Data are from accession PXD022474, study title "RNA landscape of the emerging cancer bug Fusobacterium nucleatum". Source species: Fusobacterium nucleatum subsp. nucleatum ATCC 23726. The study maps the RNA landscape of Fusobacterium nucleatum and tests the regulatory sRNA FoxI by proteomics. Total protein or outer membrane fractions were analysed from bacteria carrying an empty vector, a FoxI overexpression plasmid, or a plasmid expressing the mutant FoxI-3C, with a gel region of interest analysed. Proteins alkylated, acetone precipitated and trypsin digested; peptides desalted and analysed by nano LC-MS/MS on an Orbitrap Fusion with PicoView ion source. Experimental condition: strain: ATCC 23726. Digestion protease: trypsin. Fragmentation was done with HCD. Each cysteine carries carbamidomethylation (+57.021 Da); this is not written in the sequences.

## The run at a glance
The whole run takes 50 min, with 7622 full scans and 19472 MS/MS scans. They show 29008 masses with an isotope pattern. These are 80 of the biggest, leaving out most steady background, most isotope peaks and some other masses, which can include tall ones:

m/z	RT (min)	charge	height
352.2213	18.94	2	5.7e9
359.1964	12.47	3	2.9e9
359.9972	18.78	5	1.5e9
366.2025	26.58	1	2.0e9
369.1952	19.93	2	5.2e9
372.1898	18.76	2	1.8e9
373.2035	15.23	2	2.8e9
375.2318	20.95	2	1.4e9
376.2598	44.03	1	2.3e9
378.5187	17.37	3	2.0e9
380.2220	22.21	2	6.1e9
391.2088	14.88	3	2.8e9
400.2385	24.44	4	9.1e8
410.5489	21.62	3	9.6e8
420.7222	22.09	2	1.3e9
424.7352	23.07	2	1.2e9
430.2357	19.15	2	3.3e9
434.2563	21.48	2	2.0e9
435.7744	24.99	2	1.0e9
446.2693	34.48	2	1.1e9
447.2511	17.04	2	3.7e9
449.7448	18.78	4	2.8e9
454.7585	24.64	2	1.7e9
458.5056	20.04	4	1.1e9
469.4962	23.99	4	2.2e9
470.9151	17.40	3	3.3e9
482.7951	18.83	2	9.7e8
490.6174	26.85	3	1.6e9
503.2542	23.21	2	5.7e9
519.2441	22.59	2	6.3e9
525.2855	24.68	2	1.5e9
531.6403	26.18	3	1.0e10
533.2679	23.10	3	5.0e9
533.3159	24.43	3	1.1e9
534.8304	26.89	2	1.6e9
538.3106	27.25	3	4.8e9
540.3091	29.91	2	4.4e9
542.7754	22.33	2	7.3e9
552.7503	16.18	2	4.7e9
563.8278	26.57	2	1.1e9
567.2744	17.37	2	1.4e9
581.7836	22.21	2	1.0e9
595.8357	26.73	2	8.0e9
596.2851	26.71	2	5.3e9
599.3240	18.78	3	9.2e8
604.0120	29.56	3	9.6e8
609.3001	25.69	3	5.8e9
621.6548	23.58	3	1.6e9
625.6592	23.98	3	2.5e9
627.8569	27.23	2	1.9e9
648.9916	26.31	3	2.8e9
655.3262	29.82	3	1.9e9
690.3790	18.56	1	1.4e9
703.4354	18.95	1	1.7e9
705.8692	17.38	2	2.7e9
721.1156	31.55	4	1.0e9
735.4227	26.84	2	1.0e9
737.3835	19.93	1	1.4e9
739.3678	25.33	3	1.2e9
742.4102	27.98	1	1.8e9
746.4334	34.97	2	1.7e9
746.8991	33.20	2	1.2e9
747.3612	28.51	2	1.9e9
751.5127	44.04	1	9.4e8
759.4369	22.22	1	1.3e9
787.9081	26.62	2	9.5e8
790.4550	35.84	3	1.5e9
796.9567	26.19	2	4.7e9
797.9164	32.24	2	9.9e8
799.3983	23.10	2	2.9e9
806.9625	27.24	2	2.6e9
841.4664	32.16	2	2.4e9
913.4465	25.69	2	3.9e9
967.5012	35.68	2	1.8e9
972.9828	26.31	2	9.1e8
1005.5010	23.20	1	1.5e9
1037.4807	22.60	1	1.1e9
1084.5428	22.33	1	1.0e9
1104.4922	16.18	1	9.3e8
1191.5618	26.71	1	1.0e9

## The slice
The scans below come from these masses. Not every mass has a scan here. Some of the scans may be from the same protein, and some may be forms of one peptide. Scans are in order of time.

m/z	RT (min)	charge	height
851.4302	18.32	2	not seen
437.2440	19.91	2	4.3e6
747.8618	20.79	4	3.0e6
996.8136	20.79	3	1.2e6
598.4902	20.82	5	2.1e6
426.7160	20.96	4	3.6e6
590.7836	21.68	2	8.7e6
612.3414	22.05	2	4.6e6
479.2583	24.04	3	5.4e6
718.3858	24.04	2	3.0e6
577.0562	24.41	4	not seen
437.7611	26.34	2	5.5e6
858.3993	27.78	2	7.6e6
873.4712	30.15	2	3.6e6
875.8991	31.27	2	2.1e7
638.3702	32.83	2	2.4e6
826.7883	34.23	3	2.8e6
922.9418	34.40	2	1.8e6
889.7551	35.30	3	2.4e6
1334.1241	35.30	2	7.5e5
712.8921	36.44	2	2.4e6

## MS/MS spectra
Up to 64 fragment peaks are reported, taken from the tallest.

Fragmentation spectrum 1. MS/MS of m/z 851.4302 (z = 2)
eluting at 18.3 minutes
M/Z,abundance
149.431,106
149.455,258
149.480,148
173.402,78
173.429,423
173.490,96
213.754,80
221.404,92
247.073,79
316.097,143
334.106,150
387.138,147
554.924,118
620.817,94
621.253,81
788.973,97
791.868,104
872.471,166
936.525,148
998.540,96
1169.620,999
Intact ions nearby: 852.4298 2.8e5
Peak assignments: 872.471 -> y7, 1169.620 -> y10 +PAE, 247.073 -> b2 +MD, 334.106 -> b3 +S, 316.097 -> b3-H2O, 387.138 -> b4-H2O
Assignment: MDSAKPAEPLKETER (confidence 90%)
From: Cell division protein FtsZ (ftsZ, D5RBA6)

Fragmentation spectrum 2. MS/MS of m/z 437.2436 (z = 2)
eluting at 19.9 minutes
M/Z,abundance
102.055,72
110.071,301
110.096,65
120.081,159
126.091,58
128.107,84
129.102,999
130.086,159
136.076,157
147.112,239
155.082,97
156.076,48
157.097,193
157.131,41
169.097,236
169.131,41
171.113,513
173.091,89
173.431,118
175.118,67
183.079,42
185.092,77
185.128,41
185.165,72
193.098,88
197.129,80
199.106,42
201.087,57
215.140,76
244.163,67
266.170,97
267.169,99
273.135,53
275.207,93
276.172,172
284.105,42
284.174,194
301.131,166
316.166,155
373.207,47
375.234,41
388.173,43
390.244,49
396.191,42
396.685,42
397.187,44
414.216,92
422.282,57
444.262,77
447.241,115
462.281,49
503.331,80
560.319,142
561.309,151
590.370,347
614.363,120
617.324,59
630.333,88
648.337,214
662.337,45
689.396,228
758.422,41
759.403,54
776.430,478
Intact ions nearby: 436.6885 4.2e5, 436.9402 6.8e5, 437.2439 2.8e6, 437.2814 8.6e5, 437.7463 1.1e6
Peak assignments: 147.112 -> y1 +K, 284.174 -> y2 +H, 447.241 -> y3 +Y, 560.319 -> y4 +L, 201.087 -> b2 +EA, 129.102 -> y1-H2O, 130.086 -> y1-NH3, 183.079 -> b2-H2O, 102.055 -> a1, 173.091 -> a2, 110.071 -> immonium H, 136.076 -> immonium Y
Assignment: EAILYHK (confidence 98%)
From: Polyribonucleotide nucleotidyltransferase (pnp, Q8RIA1)

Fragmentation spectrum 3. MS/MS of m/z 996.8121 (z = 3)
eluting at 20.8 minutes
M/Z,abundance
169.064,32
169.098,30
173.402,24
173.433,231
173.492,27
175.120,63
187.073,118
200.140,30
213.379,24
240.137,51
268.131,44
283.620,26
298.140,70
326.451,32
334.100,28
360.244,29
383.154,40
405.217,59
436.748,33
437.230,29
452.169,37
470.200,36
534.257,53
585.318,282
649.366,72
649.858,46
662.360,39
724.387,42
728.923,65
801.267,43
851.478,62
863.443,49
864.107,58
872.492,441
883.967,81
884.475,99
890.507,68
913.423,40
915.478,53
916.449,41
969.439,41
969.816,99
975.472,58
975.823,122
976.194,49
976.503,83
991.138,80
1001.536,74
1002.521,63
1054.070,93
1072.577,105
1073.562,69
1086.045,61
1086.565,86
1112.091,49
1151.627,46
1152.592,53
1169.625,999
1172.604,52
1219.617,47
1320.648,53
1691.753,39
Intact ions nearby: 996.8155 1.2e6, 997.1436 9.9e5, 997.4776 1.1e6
Peak assignments: 175.120 -> y1 +R, 405.217 -> y3 +TE, 534.257 -> y4 +E, 662.360 -> y5 +K, 872.492 -> y7 +PL, 436.748 -> y7++, 1001.536 -> y8 +E, 1072.577 -> y9 +A, 1169.625 -> y10 +P, 585.318 -> y10++, 649.366 -> y11++ +K, 187.073 -> b2 +EG, 1691.753 -> b16, 1151.627 -> y10-H2O, 1152.592 -> y10-NH3, 169.064 -> b2-H2O, 268.131 -> b3-H2O, 383.154 -> b4-H2O, 470.200 -> b5-H2O, 991.138 -> precursor-NH3+++, 169.098 -> int PA, 200.140 -> int AK
Assignment: EGVDSNTDSPIRM[Oxidation]DSAKPAEPLKETER (confidence 90%)
From: Cell division protein FtsZ (ftsZ, D5RBA6)

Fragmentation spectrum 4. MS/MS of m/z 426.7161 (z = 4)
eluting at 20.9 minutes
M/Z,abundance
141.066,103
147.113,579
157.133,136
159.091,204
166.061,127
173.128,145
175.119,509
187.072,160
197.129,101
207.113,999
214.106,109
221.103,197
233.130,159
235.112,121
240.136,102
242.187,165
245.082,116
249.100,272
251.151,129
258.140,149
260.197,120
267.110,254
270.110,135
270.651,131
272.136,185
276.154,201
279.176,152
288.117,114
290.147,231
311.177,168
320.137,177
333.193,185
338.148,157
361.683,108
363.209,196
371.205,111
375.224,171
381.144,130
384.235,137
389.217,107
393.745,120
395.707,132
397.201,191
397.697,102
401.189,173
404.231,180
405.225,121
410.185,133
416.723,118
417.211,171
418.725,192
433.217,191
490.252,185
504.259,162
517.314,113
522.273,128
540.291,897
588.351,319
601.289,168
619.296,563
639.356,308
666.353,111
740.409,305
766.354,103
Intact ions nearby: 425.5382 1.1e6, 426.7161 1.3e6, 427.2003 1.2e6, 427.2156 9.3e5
Peak assignments: 175.119 -> y1 +R, 290.147 -> y2 +D, 214.106 -> y3++ +H, 540.291 -> y4 +I, 270.651 -> y4++, 639.356 -> y5 +V, 740.409 -> y6 +T, 242.187 -> b2 +LK, 389.217 -> b3 +M[Oxidation], 272.136 -> y2-H2O, 410.185 -> y3-NH3, 522.273 -> y4-H2O, 311.177 -> y5-H2O++, 601.289 -> y10-NH3++, 371.205 -> b3-H2O
Assignment: LKM[Oxidation]PYEGETVIHDR (confidence 99%)
From: Glutamate--tRNA ligase (gltX, Q8RDZ8)

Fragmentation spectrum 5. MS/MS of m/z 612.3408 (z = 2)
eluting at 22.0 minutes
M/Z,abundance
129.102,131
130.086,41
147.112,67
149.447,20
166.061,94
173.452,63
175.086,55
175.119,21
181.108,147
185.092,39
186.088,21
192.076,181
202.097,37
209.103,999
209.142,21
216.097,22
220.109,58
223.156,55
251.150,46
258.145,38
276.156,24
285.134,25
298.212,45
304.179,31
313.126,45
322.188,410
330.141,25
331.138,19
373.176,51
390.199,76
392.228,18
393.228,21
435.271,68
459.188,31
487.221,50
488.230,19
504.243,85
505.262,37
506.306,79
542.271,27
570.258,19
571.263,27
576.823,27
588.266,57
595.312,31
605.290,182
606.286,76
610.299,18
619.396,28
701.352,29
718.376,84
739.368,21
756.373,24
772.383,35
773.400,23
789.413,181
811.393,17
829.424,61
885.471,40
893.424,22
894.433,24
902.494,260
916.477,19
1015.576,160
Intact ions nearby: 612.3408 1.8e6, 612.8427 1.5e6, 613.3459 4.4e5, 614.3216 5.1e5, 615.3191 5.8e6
Peak assignments: 147.112 -> y1 +K, 276.156 -> y2 +E, 390.199 -> y3 +N, 504.243 -> y4 +N, 605.290 -> y5 +T, 718.376 -> y6 +I, 789.413 -> y7 +A, 902.494 -> y8 +L, 1015.576 -> y9 +I, 576.823 -> y10++ +H, 209.103 -> b2 +AH, 322.188 -> b3 +I, 435.271 -> b4 +L, 506.306 -> b5 +A, 619.396 -> b6 +I, 129.102 -> y1-H2O, 130.086 -> y1-NH3, 258.145 -> y2-H2O, 373.176 -> y3-NH3, 487.221 -> y4-NH3, 588.266 -> y5-NH3, 701.352 -> y6-NH3, 772.383 -> y7-NH3, 885.471 -> y8-NH3, 304.179 -> b3-H2O, 181.108 -> a2, 216.097 -> int TN, 223.156 -> int HI-CO, 251.150 -> int HI, 298.212 -> int ILA, 330.141 -> int TNN, 459.188 -> int TNNE
Assignment: AHILAITNNEK (confidence 99%)
From: Pyruvate kinase (pyk, D5RFQ4)

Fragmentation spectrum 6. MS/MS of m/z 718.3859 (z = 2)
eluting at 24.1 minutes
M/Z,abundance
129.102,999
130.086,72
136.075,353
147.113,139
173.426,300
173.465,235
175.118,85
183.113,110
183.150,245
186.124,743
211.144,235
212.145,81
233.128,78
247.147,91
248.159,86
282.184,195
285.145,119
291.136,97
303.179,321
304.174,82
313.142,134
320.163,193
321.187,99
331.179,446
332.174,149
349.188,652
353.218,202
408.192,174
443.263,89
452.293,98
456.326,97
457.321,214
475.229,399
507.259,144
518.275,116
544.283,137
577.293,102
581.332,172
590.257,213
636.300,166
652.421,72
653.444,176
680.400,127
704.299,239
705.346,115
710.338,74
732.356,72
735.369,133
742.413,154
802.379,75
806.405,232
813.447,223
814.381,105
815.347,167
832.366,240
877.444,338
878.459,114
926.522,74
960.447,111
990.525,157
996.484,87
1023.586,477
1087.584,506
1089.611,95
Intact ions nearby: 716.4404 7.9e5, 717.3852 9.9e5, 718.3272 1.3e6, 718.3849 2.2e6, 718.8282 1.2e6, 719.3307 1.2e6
Peak assignments: 147.113 -> y1 +K, 408.192 -> y3 +M[Oxidation]N, 507.259 -> y4 +V, 636.300 -> y5 +E, 735.369 -> y6 +V, 806.405 -> y7 +A, 877.444 -> y8 +A, 990.525 -> y9 +L, 1087.584 -> y10 +P, 186.124 -> b2 +GK, 349.188 -> b3 +Y, 129.102 -> y1-H2O, 130.086 -> y1-NH3, 443.263 -> y4-CH4SO, 742.413 -> y7-CH4SO, 813.447 -> y8-CH4SO, 1023.586 -> y10-CH4SO, 331.179 -> b3-H2O, 321.187 -> a3, 353.218 -> int PLAA, 581.332 -> int PLAAVE, 136.075 -> immonium Y
Assignment: GKYPLAAVEVM[Oxidation]NK (confidence 99%)
From: Pyruvate kinase (pyk, D5RFQ4)

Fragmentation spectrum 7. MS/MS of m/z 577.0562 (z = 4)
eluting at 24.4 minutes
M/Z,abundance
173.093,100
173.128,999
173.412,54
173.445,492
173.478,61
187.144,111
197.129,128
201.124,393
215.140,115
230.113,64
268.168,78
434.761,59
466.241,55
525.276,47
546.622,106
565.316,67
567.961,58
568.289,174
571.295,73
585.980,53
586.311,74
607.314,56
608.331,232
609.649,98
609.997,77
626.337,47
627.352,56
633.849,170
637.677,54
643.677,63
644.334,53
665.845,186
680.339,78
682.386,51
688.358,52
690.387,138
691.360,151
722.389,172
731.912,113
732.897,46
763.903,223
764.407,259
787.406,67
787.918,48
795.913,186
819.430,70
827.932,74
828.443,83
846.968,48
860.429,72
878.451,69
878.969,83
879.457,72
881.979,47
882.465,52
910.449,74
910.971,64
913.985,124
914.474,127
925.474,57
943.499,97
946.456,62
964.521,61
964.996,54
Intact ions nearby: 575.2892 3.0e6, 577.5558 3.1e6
Peak assignments: 434.761 -> y7++, 608.331 -> y10++ +SM[Oxidation]I, 665.845 -> y11++ +D, 722.389 -> y12++ +L, 795.913 -> y13++ +M[Oxidation], 910.449 -> y15++ +TQ, 607.314 -> y15+++, 201.124 -> b2 +TV, 633.849 -> y11-CH4SO++, 690.387 -> y12-CH4SO++, 763.903 -> y13-CH4SO++, 787.406 -> y13-NH3++, 173.128 -> a2, 764.407 -> y13-CH4SO++ 13C
Assignment: TVITATQM[Oxidation]LDSM[Oxidation]IKNPRPTR (confidence 90%)
From: Pyruvate kinase (pyk, D5RFQ4)

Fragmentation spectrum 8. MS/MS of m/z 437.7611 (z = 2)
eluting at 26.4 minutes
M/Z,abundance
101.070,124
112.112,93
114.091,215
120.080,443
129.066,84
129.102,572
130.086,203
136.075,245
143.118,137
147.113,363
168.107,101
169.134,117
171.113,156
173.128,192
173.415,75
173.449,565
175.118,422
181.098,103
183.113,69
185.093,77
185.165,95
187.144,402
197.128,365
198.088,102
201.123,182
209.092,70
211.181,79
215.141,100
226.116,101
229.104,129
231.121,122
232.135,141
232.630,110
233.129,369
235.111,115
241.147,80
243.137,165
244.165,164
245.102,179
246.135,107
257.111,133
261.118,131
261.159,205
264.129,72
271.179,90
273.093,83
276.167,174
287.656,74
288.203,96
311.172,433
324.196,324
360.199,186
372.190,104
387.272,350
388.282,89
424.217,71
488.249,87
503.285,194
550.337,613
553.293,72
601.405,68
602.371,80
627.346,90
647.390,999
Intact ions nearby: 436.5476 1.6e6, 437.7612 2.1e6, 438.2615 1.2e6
Peak assignments: 175.118 -> y1 +R, 288.203 -> y2 +I, 387.272 -> y3 +V, 550.337 -> y4 +Y, 647.390 -> y5 +P, 324.196 -> y5++, 129.066 -> b2 +AG, 488.249 -> b5 +VPY, 271.179 -> y2-NH3, 101.070 -> a2, 136.075 -> immonium Y
Assignment: AGVPYVIR (confidence 99%)
From: Glutamate--tRNA ligase (gltX, Q8RDZ8)

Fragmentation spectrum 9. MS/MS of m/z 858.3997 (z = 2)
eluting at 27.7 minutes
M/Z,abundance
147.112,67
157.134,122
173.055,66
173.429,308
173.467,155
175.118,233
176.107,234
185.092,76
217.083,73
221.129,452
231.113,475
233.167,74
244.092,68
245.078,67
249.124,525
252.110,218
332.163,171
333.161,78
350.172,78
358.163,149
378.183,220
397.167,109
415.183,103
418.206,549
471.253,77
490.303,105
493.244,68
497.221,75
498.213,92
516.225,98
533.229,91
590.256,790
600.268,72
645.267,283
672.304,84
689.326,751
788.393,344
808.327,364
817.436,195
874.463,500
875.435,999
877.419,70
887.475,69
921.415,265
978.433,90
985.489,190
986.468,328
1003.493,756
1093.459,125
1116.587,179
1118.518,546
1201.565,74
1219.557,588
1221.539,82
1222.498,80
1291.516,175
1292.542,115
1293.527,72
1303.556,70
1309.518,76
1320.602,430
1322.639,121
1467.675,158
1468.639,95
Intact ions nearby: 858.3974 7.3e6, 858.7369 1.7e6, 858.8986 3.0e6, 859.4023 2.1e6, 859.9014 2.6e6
Peak assignments: 175.118 -> y1 +R, 418.206 -> y3 +NE, 533.229 -> y4 +D, 590.256 -> y5 +G, 689.326 -> y6 +V, 788.393 -> y7 +V, 875.435 -> y8 +S, 1003.493 -> y9 +Q, 1118.518 -> y10 +D, 1219.557 -> y11 +T, 1320.602 -> y12 +T, 1467.675 -> y13 +F, 249.124 -> b2 +FT, 672.304 -> y6-NH3, 985.489 -> y9-H2O, 986.468 -> y9-NH3, 493.244 -> y9-H2O++, 1201.565 -> y11-H2O, 1303.556 -> y12-NH3, 231.113 -> b2-H2O, 378.183 -> b3-H2O, 221.129 -> a2, 173.055 -> int GD, 217.083 -> int TD, 244.092 -> int DQ, 332.163 -> int TFT-H2O, 350.172 -> int TFT
Assignment: FTFTTDQSVVGDNER (confidence 99%)
From: Pyruvate kinase (pyk, D5RFQ4)

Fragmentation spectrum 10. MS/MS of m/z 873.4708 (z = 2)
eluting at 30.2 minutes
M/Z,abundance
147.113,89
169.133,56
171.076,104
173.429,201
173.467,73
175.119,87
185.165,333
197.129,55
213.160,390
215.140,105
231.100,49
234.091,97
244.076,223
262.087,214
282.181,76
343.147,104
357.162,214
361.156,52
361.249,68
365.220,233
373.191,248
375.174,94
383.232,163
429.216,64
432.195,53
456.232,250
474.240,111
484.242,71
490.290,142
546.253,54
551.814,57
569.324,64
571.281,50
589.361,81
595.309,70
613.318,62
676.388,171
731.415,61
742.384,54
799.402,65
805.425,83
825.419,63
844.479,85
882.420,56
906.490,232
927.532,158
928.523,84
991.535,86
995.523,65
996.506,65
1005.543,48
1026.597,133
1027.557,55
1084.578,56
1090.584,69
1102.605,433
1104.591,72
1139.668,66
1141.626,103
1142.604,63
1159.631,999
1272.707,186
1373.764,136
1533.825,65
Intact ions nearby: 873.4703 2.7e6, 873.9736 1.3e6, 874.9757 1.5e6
Peak assignments: 147.113 -> y1 +K, 361.249 -> y3 +TL, 490.290 -> y4 +E, 589.361 -> y5 +V, 676.388 -> y6 +S, 805.425 -> y7 +E, 906.490 -> y8 +T, 1005.543 -> y9 +V, 1102.605 -> y10 +P, 1159.631 -> y11 +G, 1272.707 -> y12 +I, 1373.764 -> y13 +T, 213.160 -> b2 +IV, 373.191 -> b3 +C, 474.240 -> b4 +T, 1084.578 -> y10-H2O, 1141.626 -> y11-H2O, 1142.604 -> y11-NH3, 456.232 -> b4-H2O, 185.165 -> a2, 169.133 -> int PV-CO, 197.129 -> int PV, 215.140 -> int TI, 231.100 -> int TE, 234.091 -> int CT-CO, 244.076 -> int CT-H2O, 262.087 -> int CT, 343.147 -> int VCT-H2O, 357.162 -> int CTI-H2O, 361.156 -> int VCT, 375.174 -> int CTI, 432.195 -> int CTIG, 613.318 -> int PVTESV
Assignment: IVCTIGPVTESVETLK (confidence 99%)
From: Pyruvate kinase (pyk, D5RFQ4)

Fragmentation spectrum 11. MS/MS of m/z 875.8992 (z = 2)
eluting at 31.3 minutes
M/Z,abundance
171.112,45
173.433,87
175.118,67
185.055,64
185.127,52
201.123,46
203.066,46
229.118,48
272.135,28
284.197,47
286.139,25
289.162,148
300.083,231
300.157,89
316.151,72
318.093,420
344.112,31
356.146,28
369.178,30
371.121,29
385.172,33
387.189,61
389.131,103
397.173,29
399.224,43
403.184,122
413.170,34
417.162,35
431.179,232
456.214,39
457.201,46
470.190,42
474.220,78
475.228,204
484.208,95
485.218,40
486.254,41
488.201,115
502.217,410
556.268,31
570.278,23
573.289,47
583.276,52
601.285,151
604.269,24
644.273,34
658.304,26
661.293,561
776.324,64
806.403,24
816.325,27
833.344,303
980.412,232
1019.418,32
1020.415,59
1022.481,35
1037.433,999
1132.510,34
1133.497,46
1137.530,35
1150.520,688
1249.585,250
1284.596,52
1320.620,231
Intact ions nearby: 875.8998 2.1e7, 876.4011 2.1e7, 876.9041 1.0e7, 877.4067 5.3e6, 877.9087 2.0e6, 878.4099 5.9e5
Peak assignments: 175.118 -> y1 +R, 289.162 -> y2 +N, 475.228 -> y4 +GE, 604.269 -> y5 +E, 661.293 -> y6 +G, 776.324 -> y7 +D, 833.344 -> y8 +G, 980.412 -> y9 +F, 1037.433 -> y10 +G, 1150.520 -> y11 +L, 1249.585 -> y12 +V, 1320.620 -> y13 +A, 203.066 -> b2 +DS, 318.093 -> b3 +D, 431.179 -> b4 +I, 502.217 -> b5 +A, 601.285 -> b6 +V, 272.135 -> y2-NH3, 644.273 -> y6-NH3, 816.325 -> y8-NH3, 1019.418 -> y10-H2O, 1020.415 -> y10-NH3, 1132.510 -> y11-H2O, 1133.497 -> y11-NH3, 185.055 -> b2-H2O, 300.083 -> b3-H2O, 413.170 -> b4-H2O, 484.208 -> b5-H2O, 583.276 -> b6-H2O, 403.184 -> a4, 474.220 -> a5, 573.289 -> a6, 171.112 -> int AV, 185.127 -> int IA, 201.123 -> int DI-CO, 229.118 -> int DI, 284.197 -> int IAV, 300.157 -> int DIA, 316.151 -> int SDI, 387.189 -> int SDIA, 399.224 -> int DIAV
Assignment: DSDIAVLGFGDGEGENR (confidence 99%)
From: Cell division protein FtsZ (ftsZ, D5RBA6)

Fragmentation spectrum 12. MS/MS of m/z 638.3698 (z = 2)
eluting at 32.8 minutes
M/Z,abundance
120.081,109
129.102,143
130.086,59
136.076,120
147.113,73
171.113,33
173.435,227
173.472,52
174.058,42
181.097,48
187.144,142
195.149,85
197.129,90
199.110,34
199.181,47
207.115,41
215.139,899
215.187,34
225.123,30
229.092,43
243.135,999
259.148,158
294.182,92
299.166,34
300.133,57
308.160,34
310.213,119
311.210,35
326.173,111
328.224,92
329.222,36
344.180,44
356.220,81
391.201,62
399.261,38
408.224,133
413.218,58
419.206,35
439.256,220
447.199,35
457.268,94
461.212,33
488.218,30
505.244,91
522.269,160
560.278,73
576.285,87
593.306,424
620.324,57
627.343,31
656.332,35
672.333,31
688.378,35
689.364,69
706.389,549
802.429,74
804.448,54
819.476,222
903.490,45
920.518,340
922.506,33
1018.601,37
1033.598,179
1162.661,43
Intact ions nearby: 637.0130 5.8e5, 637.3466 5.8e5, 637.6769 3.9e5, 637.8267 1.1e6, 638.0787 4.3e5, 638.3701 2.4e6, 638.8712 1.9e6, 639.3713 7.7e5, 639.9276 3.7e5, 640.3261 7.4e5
Peak assignments: 147.113 -> y1 +K, 294.182 -> y2 +F, 408.224 -> y3 +N, 522.269 -> y4 +N, 593.306 -> y5 +A, 706.389 -> y6 +I, 819.476 -> y7 +I, 920.518 -> y8 +T, 1033.598 -> y9 +I, 1162.661 -> y10 +E, 243.135 -> b2 +IE, 356.220 -> b3 +I, 457.268 -> b4 +T, 129.102 -> y1-H2O, 130.086 -> y1-NH3, 391.201 -> y3-NH3, 505.244 -> y4-NH3, 576.285 -> y5-NH3, 689.364 -> y6-NH3, 903.490 -> y8-NH3, 225.123 -> b2-H2O, 439.256 -> b4-H2O, 215.139 -> a2, 328.224 -> a3, 229.092 -> int NN, 300.133 -> int ANN, 326.173 -> int EIT-H2O, 344.180 -> int EIT, 399.261 -> int TIIA, 413.218 -> int IANN, 447.199 -> int ANNF, 120.081 -> immonium F
Assignment: IEITIIANNFK (confidence 99%)
From: Cell division protein FtsZ (ftsZ, D5RBA6)

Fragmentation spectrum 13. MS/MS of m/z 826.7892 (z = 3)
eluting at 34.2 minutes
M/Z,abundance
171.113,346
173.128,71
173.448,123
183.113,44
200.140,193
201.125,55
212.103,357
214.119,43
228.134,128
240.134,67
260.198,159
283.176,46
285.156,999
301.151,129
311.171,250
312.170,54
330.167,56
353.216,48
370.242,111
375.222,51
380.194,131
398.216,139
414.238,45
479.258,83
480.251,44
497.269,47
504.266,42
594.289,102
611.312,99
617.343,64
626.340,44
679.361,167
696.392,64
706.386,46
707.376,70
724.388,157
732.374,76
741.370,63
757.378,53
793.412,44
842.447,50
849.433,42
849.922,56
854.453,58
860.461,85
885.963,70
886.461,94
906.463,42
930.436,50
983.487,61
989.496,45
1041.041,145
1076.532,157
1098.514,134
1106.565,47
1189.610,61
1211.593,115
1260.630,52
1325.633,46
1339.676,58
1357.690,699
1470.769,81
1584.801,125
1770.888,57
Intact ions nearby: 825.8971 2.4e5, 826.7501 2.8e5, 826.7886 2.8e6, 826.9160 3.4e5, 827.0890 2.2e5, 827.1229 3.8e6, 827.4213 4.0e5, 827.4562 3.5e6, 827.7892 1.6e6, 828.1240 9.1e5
Peak assignments: 260.198 -> y2 +LK, 375.222 -> y3 +D, 504.266 -> y4 +E, 617.343 -> y5 +I, 732.374 -> y6 +D, 860.461 -> y7 +K, 989.496 -> y8 +E, 1076.532 -> y9 +S, 1189.610 -> y10 +L, 1260.630 -> y11 +A, 1357.690 -> y12 +P, 679.361 -> y12++, 1470.769 -> y13 +L, 1584.801 -> y14 +N, 842.447 -> y15++ +V, 885.963 -> y16++ +S, 1041.041 -> y19++ +PNV, 171.113 -> b2 +GI, 285.156 -> b3 +N, 1339.676 -> y12-H2O, 497.269 -> int PNVSV, 626.340 -> int PALSEK, 886.461 -> y16++ 13C
Assignment: GINLPNVSVNLPALSEKDIEDLK (confidence 99%)
From: Pyruvate kinase (pyk, D5RFQ4)

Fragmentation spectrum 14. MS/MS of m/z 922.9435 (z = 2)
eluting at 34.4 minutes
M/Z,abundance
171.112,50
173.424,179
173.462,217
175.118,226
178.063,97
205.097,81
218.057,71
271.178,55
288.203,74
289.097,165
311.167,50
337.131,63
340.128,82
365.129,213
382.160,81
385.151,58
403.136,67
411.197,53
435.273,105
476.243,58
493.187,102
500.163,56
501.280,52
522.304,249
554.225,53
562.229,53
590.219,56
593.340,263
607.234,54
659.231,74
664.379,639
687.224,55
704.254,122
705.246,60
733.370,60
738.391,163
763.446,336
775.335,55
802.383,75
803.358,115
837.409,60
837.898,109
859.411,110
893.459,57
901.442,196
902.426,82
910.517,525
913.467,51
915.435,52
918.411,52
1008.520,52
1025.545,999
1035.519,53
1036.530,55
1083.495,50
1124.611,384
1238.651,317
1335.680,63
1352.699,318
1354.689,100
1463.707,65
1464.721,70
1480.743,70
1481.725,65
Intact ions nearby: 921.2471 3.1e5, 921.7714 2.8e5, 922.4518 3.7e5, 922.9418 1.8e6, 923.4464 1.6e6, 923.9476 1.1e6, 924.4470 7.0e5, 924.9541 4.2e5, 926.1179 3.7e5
Peak assignments: 175.118 -> y1 +R, 288.203 -> y2 +I, 435.273 -> y3 +F, 522.304 -> y4 +S, 593.340 -> y5 +A, 664.379 -> y6 +A, 763.446 -> y7 +V, 910.517 -> y8 +F, 1025.545 -> y9 +D, 1124.611 -> y10 +V, 1238.651 -> y11 +N, 1352.699 -> y12 +N, 1480.743 -> y13 +Q, 205.097 -> b2 +FG, 365.129 -> b3 +C, 493.187 -> b4 +Q, 607.234 -> b5 +N, 271.178 -> y2-NH3, 1008.520 -> y9-NH3, 1335.680 -> y12-NH3, 704.254 -> b6-NH3, 337.131 -> a3, 171.112 -> int VA, 289.097 -> int CQ
Assignment: FGCQNNVDFVAASFIR (confidence 99%)
From: Pyruvate kinase (pyk, D5RFQ4)

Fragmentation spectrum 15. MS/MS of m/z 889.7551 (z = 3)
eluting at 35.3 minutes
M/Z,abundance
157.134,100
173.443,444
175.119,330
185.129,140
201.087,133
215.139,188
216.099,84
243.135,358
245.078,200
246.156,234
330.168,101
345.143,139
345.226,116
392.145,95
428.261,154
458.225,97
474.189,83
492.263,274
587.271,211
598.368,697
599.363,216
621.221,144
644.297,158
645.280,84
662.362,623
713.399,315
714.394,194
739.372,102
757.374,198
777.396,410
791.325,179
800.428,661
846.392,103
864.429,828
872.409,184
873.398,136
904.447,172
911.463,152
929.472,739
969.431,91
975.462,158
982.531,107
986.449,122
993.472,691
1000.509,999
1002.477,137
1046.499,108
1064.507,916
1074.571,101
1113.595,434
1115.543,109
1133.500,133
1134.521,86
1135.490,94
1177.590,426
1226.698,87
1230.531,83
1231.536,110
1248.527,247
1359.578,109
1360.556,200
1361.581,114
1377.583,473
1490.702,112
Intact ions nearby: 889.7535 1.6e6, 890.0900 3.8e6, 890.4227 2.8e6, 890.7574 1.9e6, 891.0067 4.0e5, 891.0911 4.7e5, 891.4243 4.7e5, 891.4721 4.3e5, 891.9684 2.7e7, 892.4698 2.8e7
Peak assignments: 175.119 -> y1 +R, 246.156 -> y2 +A, 345.226 -> y3 +V, 492.263 -> y4 +M[Oxidation], 662.362 -> y6 +GI, 777.396 -> y7 +D, 864.429 -> y8 +S, 993.472 -> y9 +E, 1064.507 -> y10 +A, 1177.590 -> y11 +L, 243.135 -> b2 +IE, 330.168 -> b3 +S, 458.225 -> b4 +Q, 587.271 -> b5 +E, 644.297 -> b6 +G, 757.374 -> b7 +L, 872.409 -> b8 +D, 986.449 -> b9 +N, 1133.500 -> b10 +F, 1248.527 -> b11 +D, 1377.583 -> b12 +E, 428.261 -> y4-CH4SO, 598.368 -> y6-CH4SO, 713.399 -> y7-CH4SO, 800.428 -> y8-CH4SO, 929.472 -> y9-CH4SO, 975.462 -> y9-H2O, 1000.509 -> y10-CH4SO, 1046.499 -> y10-H2O, 1113.595 -> y11-CH4SO, 739.372 -> b7-H2O, 969.431 -> b9-NH3, 1230.531 -> b11-H2O, 1359.578 -> b12-H2O, 1360.556 -> b12-NH3, 215.139 -> a2, 157.134 -> int LA-CO, 185.129 -> int LA, 201.087 -> int AE, 216.099 -> int SQ, 245.078 -> int DE, 345.143 -> int ESQ, 392.145 -> int FDE, 1231.536 -> b11-H2O 13C
Assignment: IESQEGLDNFDEILAESDGIM[Oxidation]VAR (confidence 99%)
From: Pyruvate kinase (pyk, D5RFQ4)

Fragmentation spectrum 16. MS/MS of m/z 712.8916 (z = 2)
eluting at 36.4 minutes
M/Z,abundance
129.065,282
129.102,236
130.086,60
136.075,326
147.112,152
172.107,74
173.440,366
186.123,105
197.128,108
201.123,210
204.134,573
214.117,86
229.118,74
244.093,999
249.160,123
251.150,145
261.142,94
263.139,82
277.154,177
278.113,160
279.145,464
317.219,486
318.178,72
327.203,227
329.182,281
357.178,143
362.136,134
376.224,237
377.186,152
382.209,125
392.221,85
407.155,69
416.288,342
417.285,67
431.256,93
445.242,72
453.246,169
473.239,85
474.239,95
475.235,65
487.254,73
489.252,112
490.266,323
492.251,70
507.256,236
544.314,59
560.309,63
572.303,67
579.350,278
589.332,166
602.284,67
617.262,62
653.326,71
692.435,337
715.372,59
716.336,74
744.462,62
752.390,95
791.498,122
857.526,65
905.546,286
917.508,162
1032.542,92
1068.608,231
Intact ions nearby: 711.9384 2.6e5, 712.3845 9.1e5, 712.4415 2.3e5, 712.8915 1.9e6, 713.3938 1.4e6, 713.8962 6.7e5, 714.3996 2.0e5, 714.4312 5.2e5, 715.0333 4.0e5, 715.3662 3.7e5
Peak assignments: 147.112 -> y1 +K, 204.134 -> y2 +G, 317.219 -> y3 +I, 416.288 -> y4 +V, 579.350 -> y5 +Y, 692.435 -> y6 +L, 791.498 -> y7 +V, 905.546 -> y8 +N, 1068.608 -> y9 +Y, 129.065 -> b2 +GA, 244.093 -> b3 +D, 357.178 -> b4 +L, 129.102 -> y1-H2O, 130.086 -> y1-NH3, 186.123 -> y2-H2O, 617.262 -> b6-NH3, 716.336 -> b7-NH3, 329.182 -> a4, 201.123 -> int DL-CO, 214.117 -> int NV, 229.118 -> int DL, 249.160 -> int LY-CO, 263.139 -> int YV, 277.154 -> int LY, 278.113 -> int YN, 327.203 -> int NVL, 376.224 -> int VLY, 490.266 -> int LYNV, 136.075 -> immonium Y
Assignment: GADLYNVLYVIGK (confidence 99%)
From: a variant or close relative of Glutamate--tRNA ligase (gltX, Q8RDZ8)

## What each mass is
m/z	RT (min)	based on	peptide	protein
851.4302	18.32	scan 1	MDSAKPAEPLKETER	ftsZ
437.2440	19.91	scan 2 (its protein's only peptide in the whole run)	EAILYHK	pnp (rests on one peptide)
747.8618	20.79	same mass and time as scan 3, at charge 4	EGVDSNTDSPIRM[Oxidation]DSAKPAEPLKETER	ftsZ
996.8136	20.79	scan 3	EGVDSNTDSPIRM[Oxidation]DSAKPAEPLKETER	ftsZ
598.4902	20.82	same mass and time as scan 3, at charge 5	EGVDSNTDSPIRM[Oxidation]DSAKPAEPLKETER	ftsZ
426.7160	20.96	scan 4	LKM[Oxidation]PYEGETVIHDR	gltX
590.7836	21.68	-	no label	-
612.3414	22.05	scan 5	AHILAITNNEK	pyk
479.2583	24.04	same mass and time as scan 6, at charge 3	GKYPLAAVEVM[Oxidation]NK	pyk
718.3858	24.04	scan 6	GKYPLAAVEVM[Oxidation]NK	pyk
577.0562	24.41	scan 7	TVITATQM[Oxidation]LDSM[Oxidation]IKNPRPTR	pyk
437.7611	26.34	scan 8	AGVPYVIR	gltX
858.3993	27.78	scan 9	FTFTTDQSVVGDNER	pyk
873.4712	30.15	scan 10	IVCTIGPVTESVETLK	pyk
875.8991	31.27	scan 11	DSDIAVLGFGDGEGENR	ftsZ
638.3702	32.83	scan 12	IEITIIANNFK	ftsZ
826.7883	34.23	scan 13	GINLPNVSVNLPALSEKDIEDLK	pyk
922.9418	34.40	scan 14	FGCQNNVDFVAASFIR	pyk
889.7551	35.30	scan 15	IESQEGLDNFDEILAESDGIM[Oxidation]VAR	pyk
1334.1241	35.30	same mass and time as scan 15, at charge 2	IESQEGLDNFDEILAESDGIM[Oxidation]VAR	pyk
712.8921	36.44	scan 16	GADLYNVLYVIGK	a variant or close relative of gltX

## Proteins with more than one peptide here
- Scans 1, 3, 11 and 12: 4 peptides of Cell division protein FtsZ (ftsZ, D5RBA6). These scans cover residues 217-233 and 304-341 of its 360 residues.
- Scans 4, 8 and 16: 3 peptides of Glutamate--tRNA ligase (gltX, Q8RDZ8) or of its close relatives.
- Scans 5, 6, 7, 9, 10, 13, 14 and 15: 8 peptides of Pyruvate kinase (pyk, D5RFQ4). These scans cover residues 9-24, 94-108, 160-198, 224-247, 276-295, 321-333 and 396-406 of its 475 residues.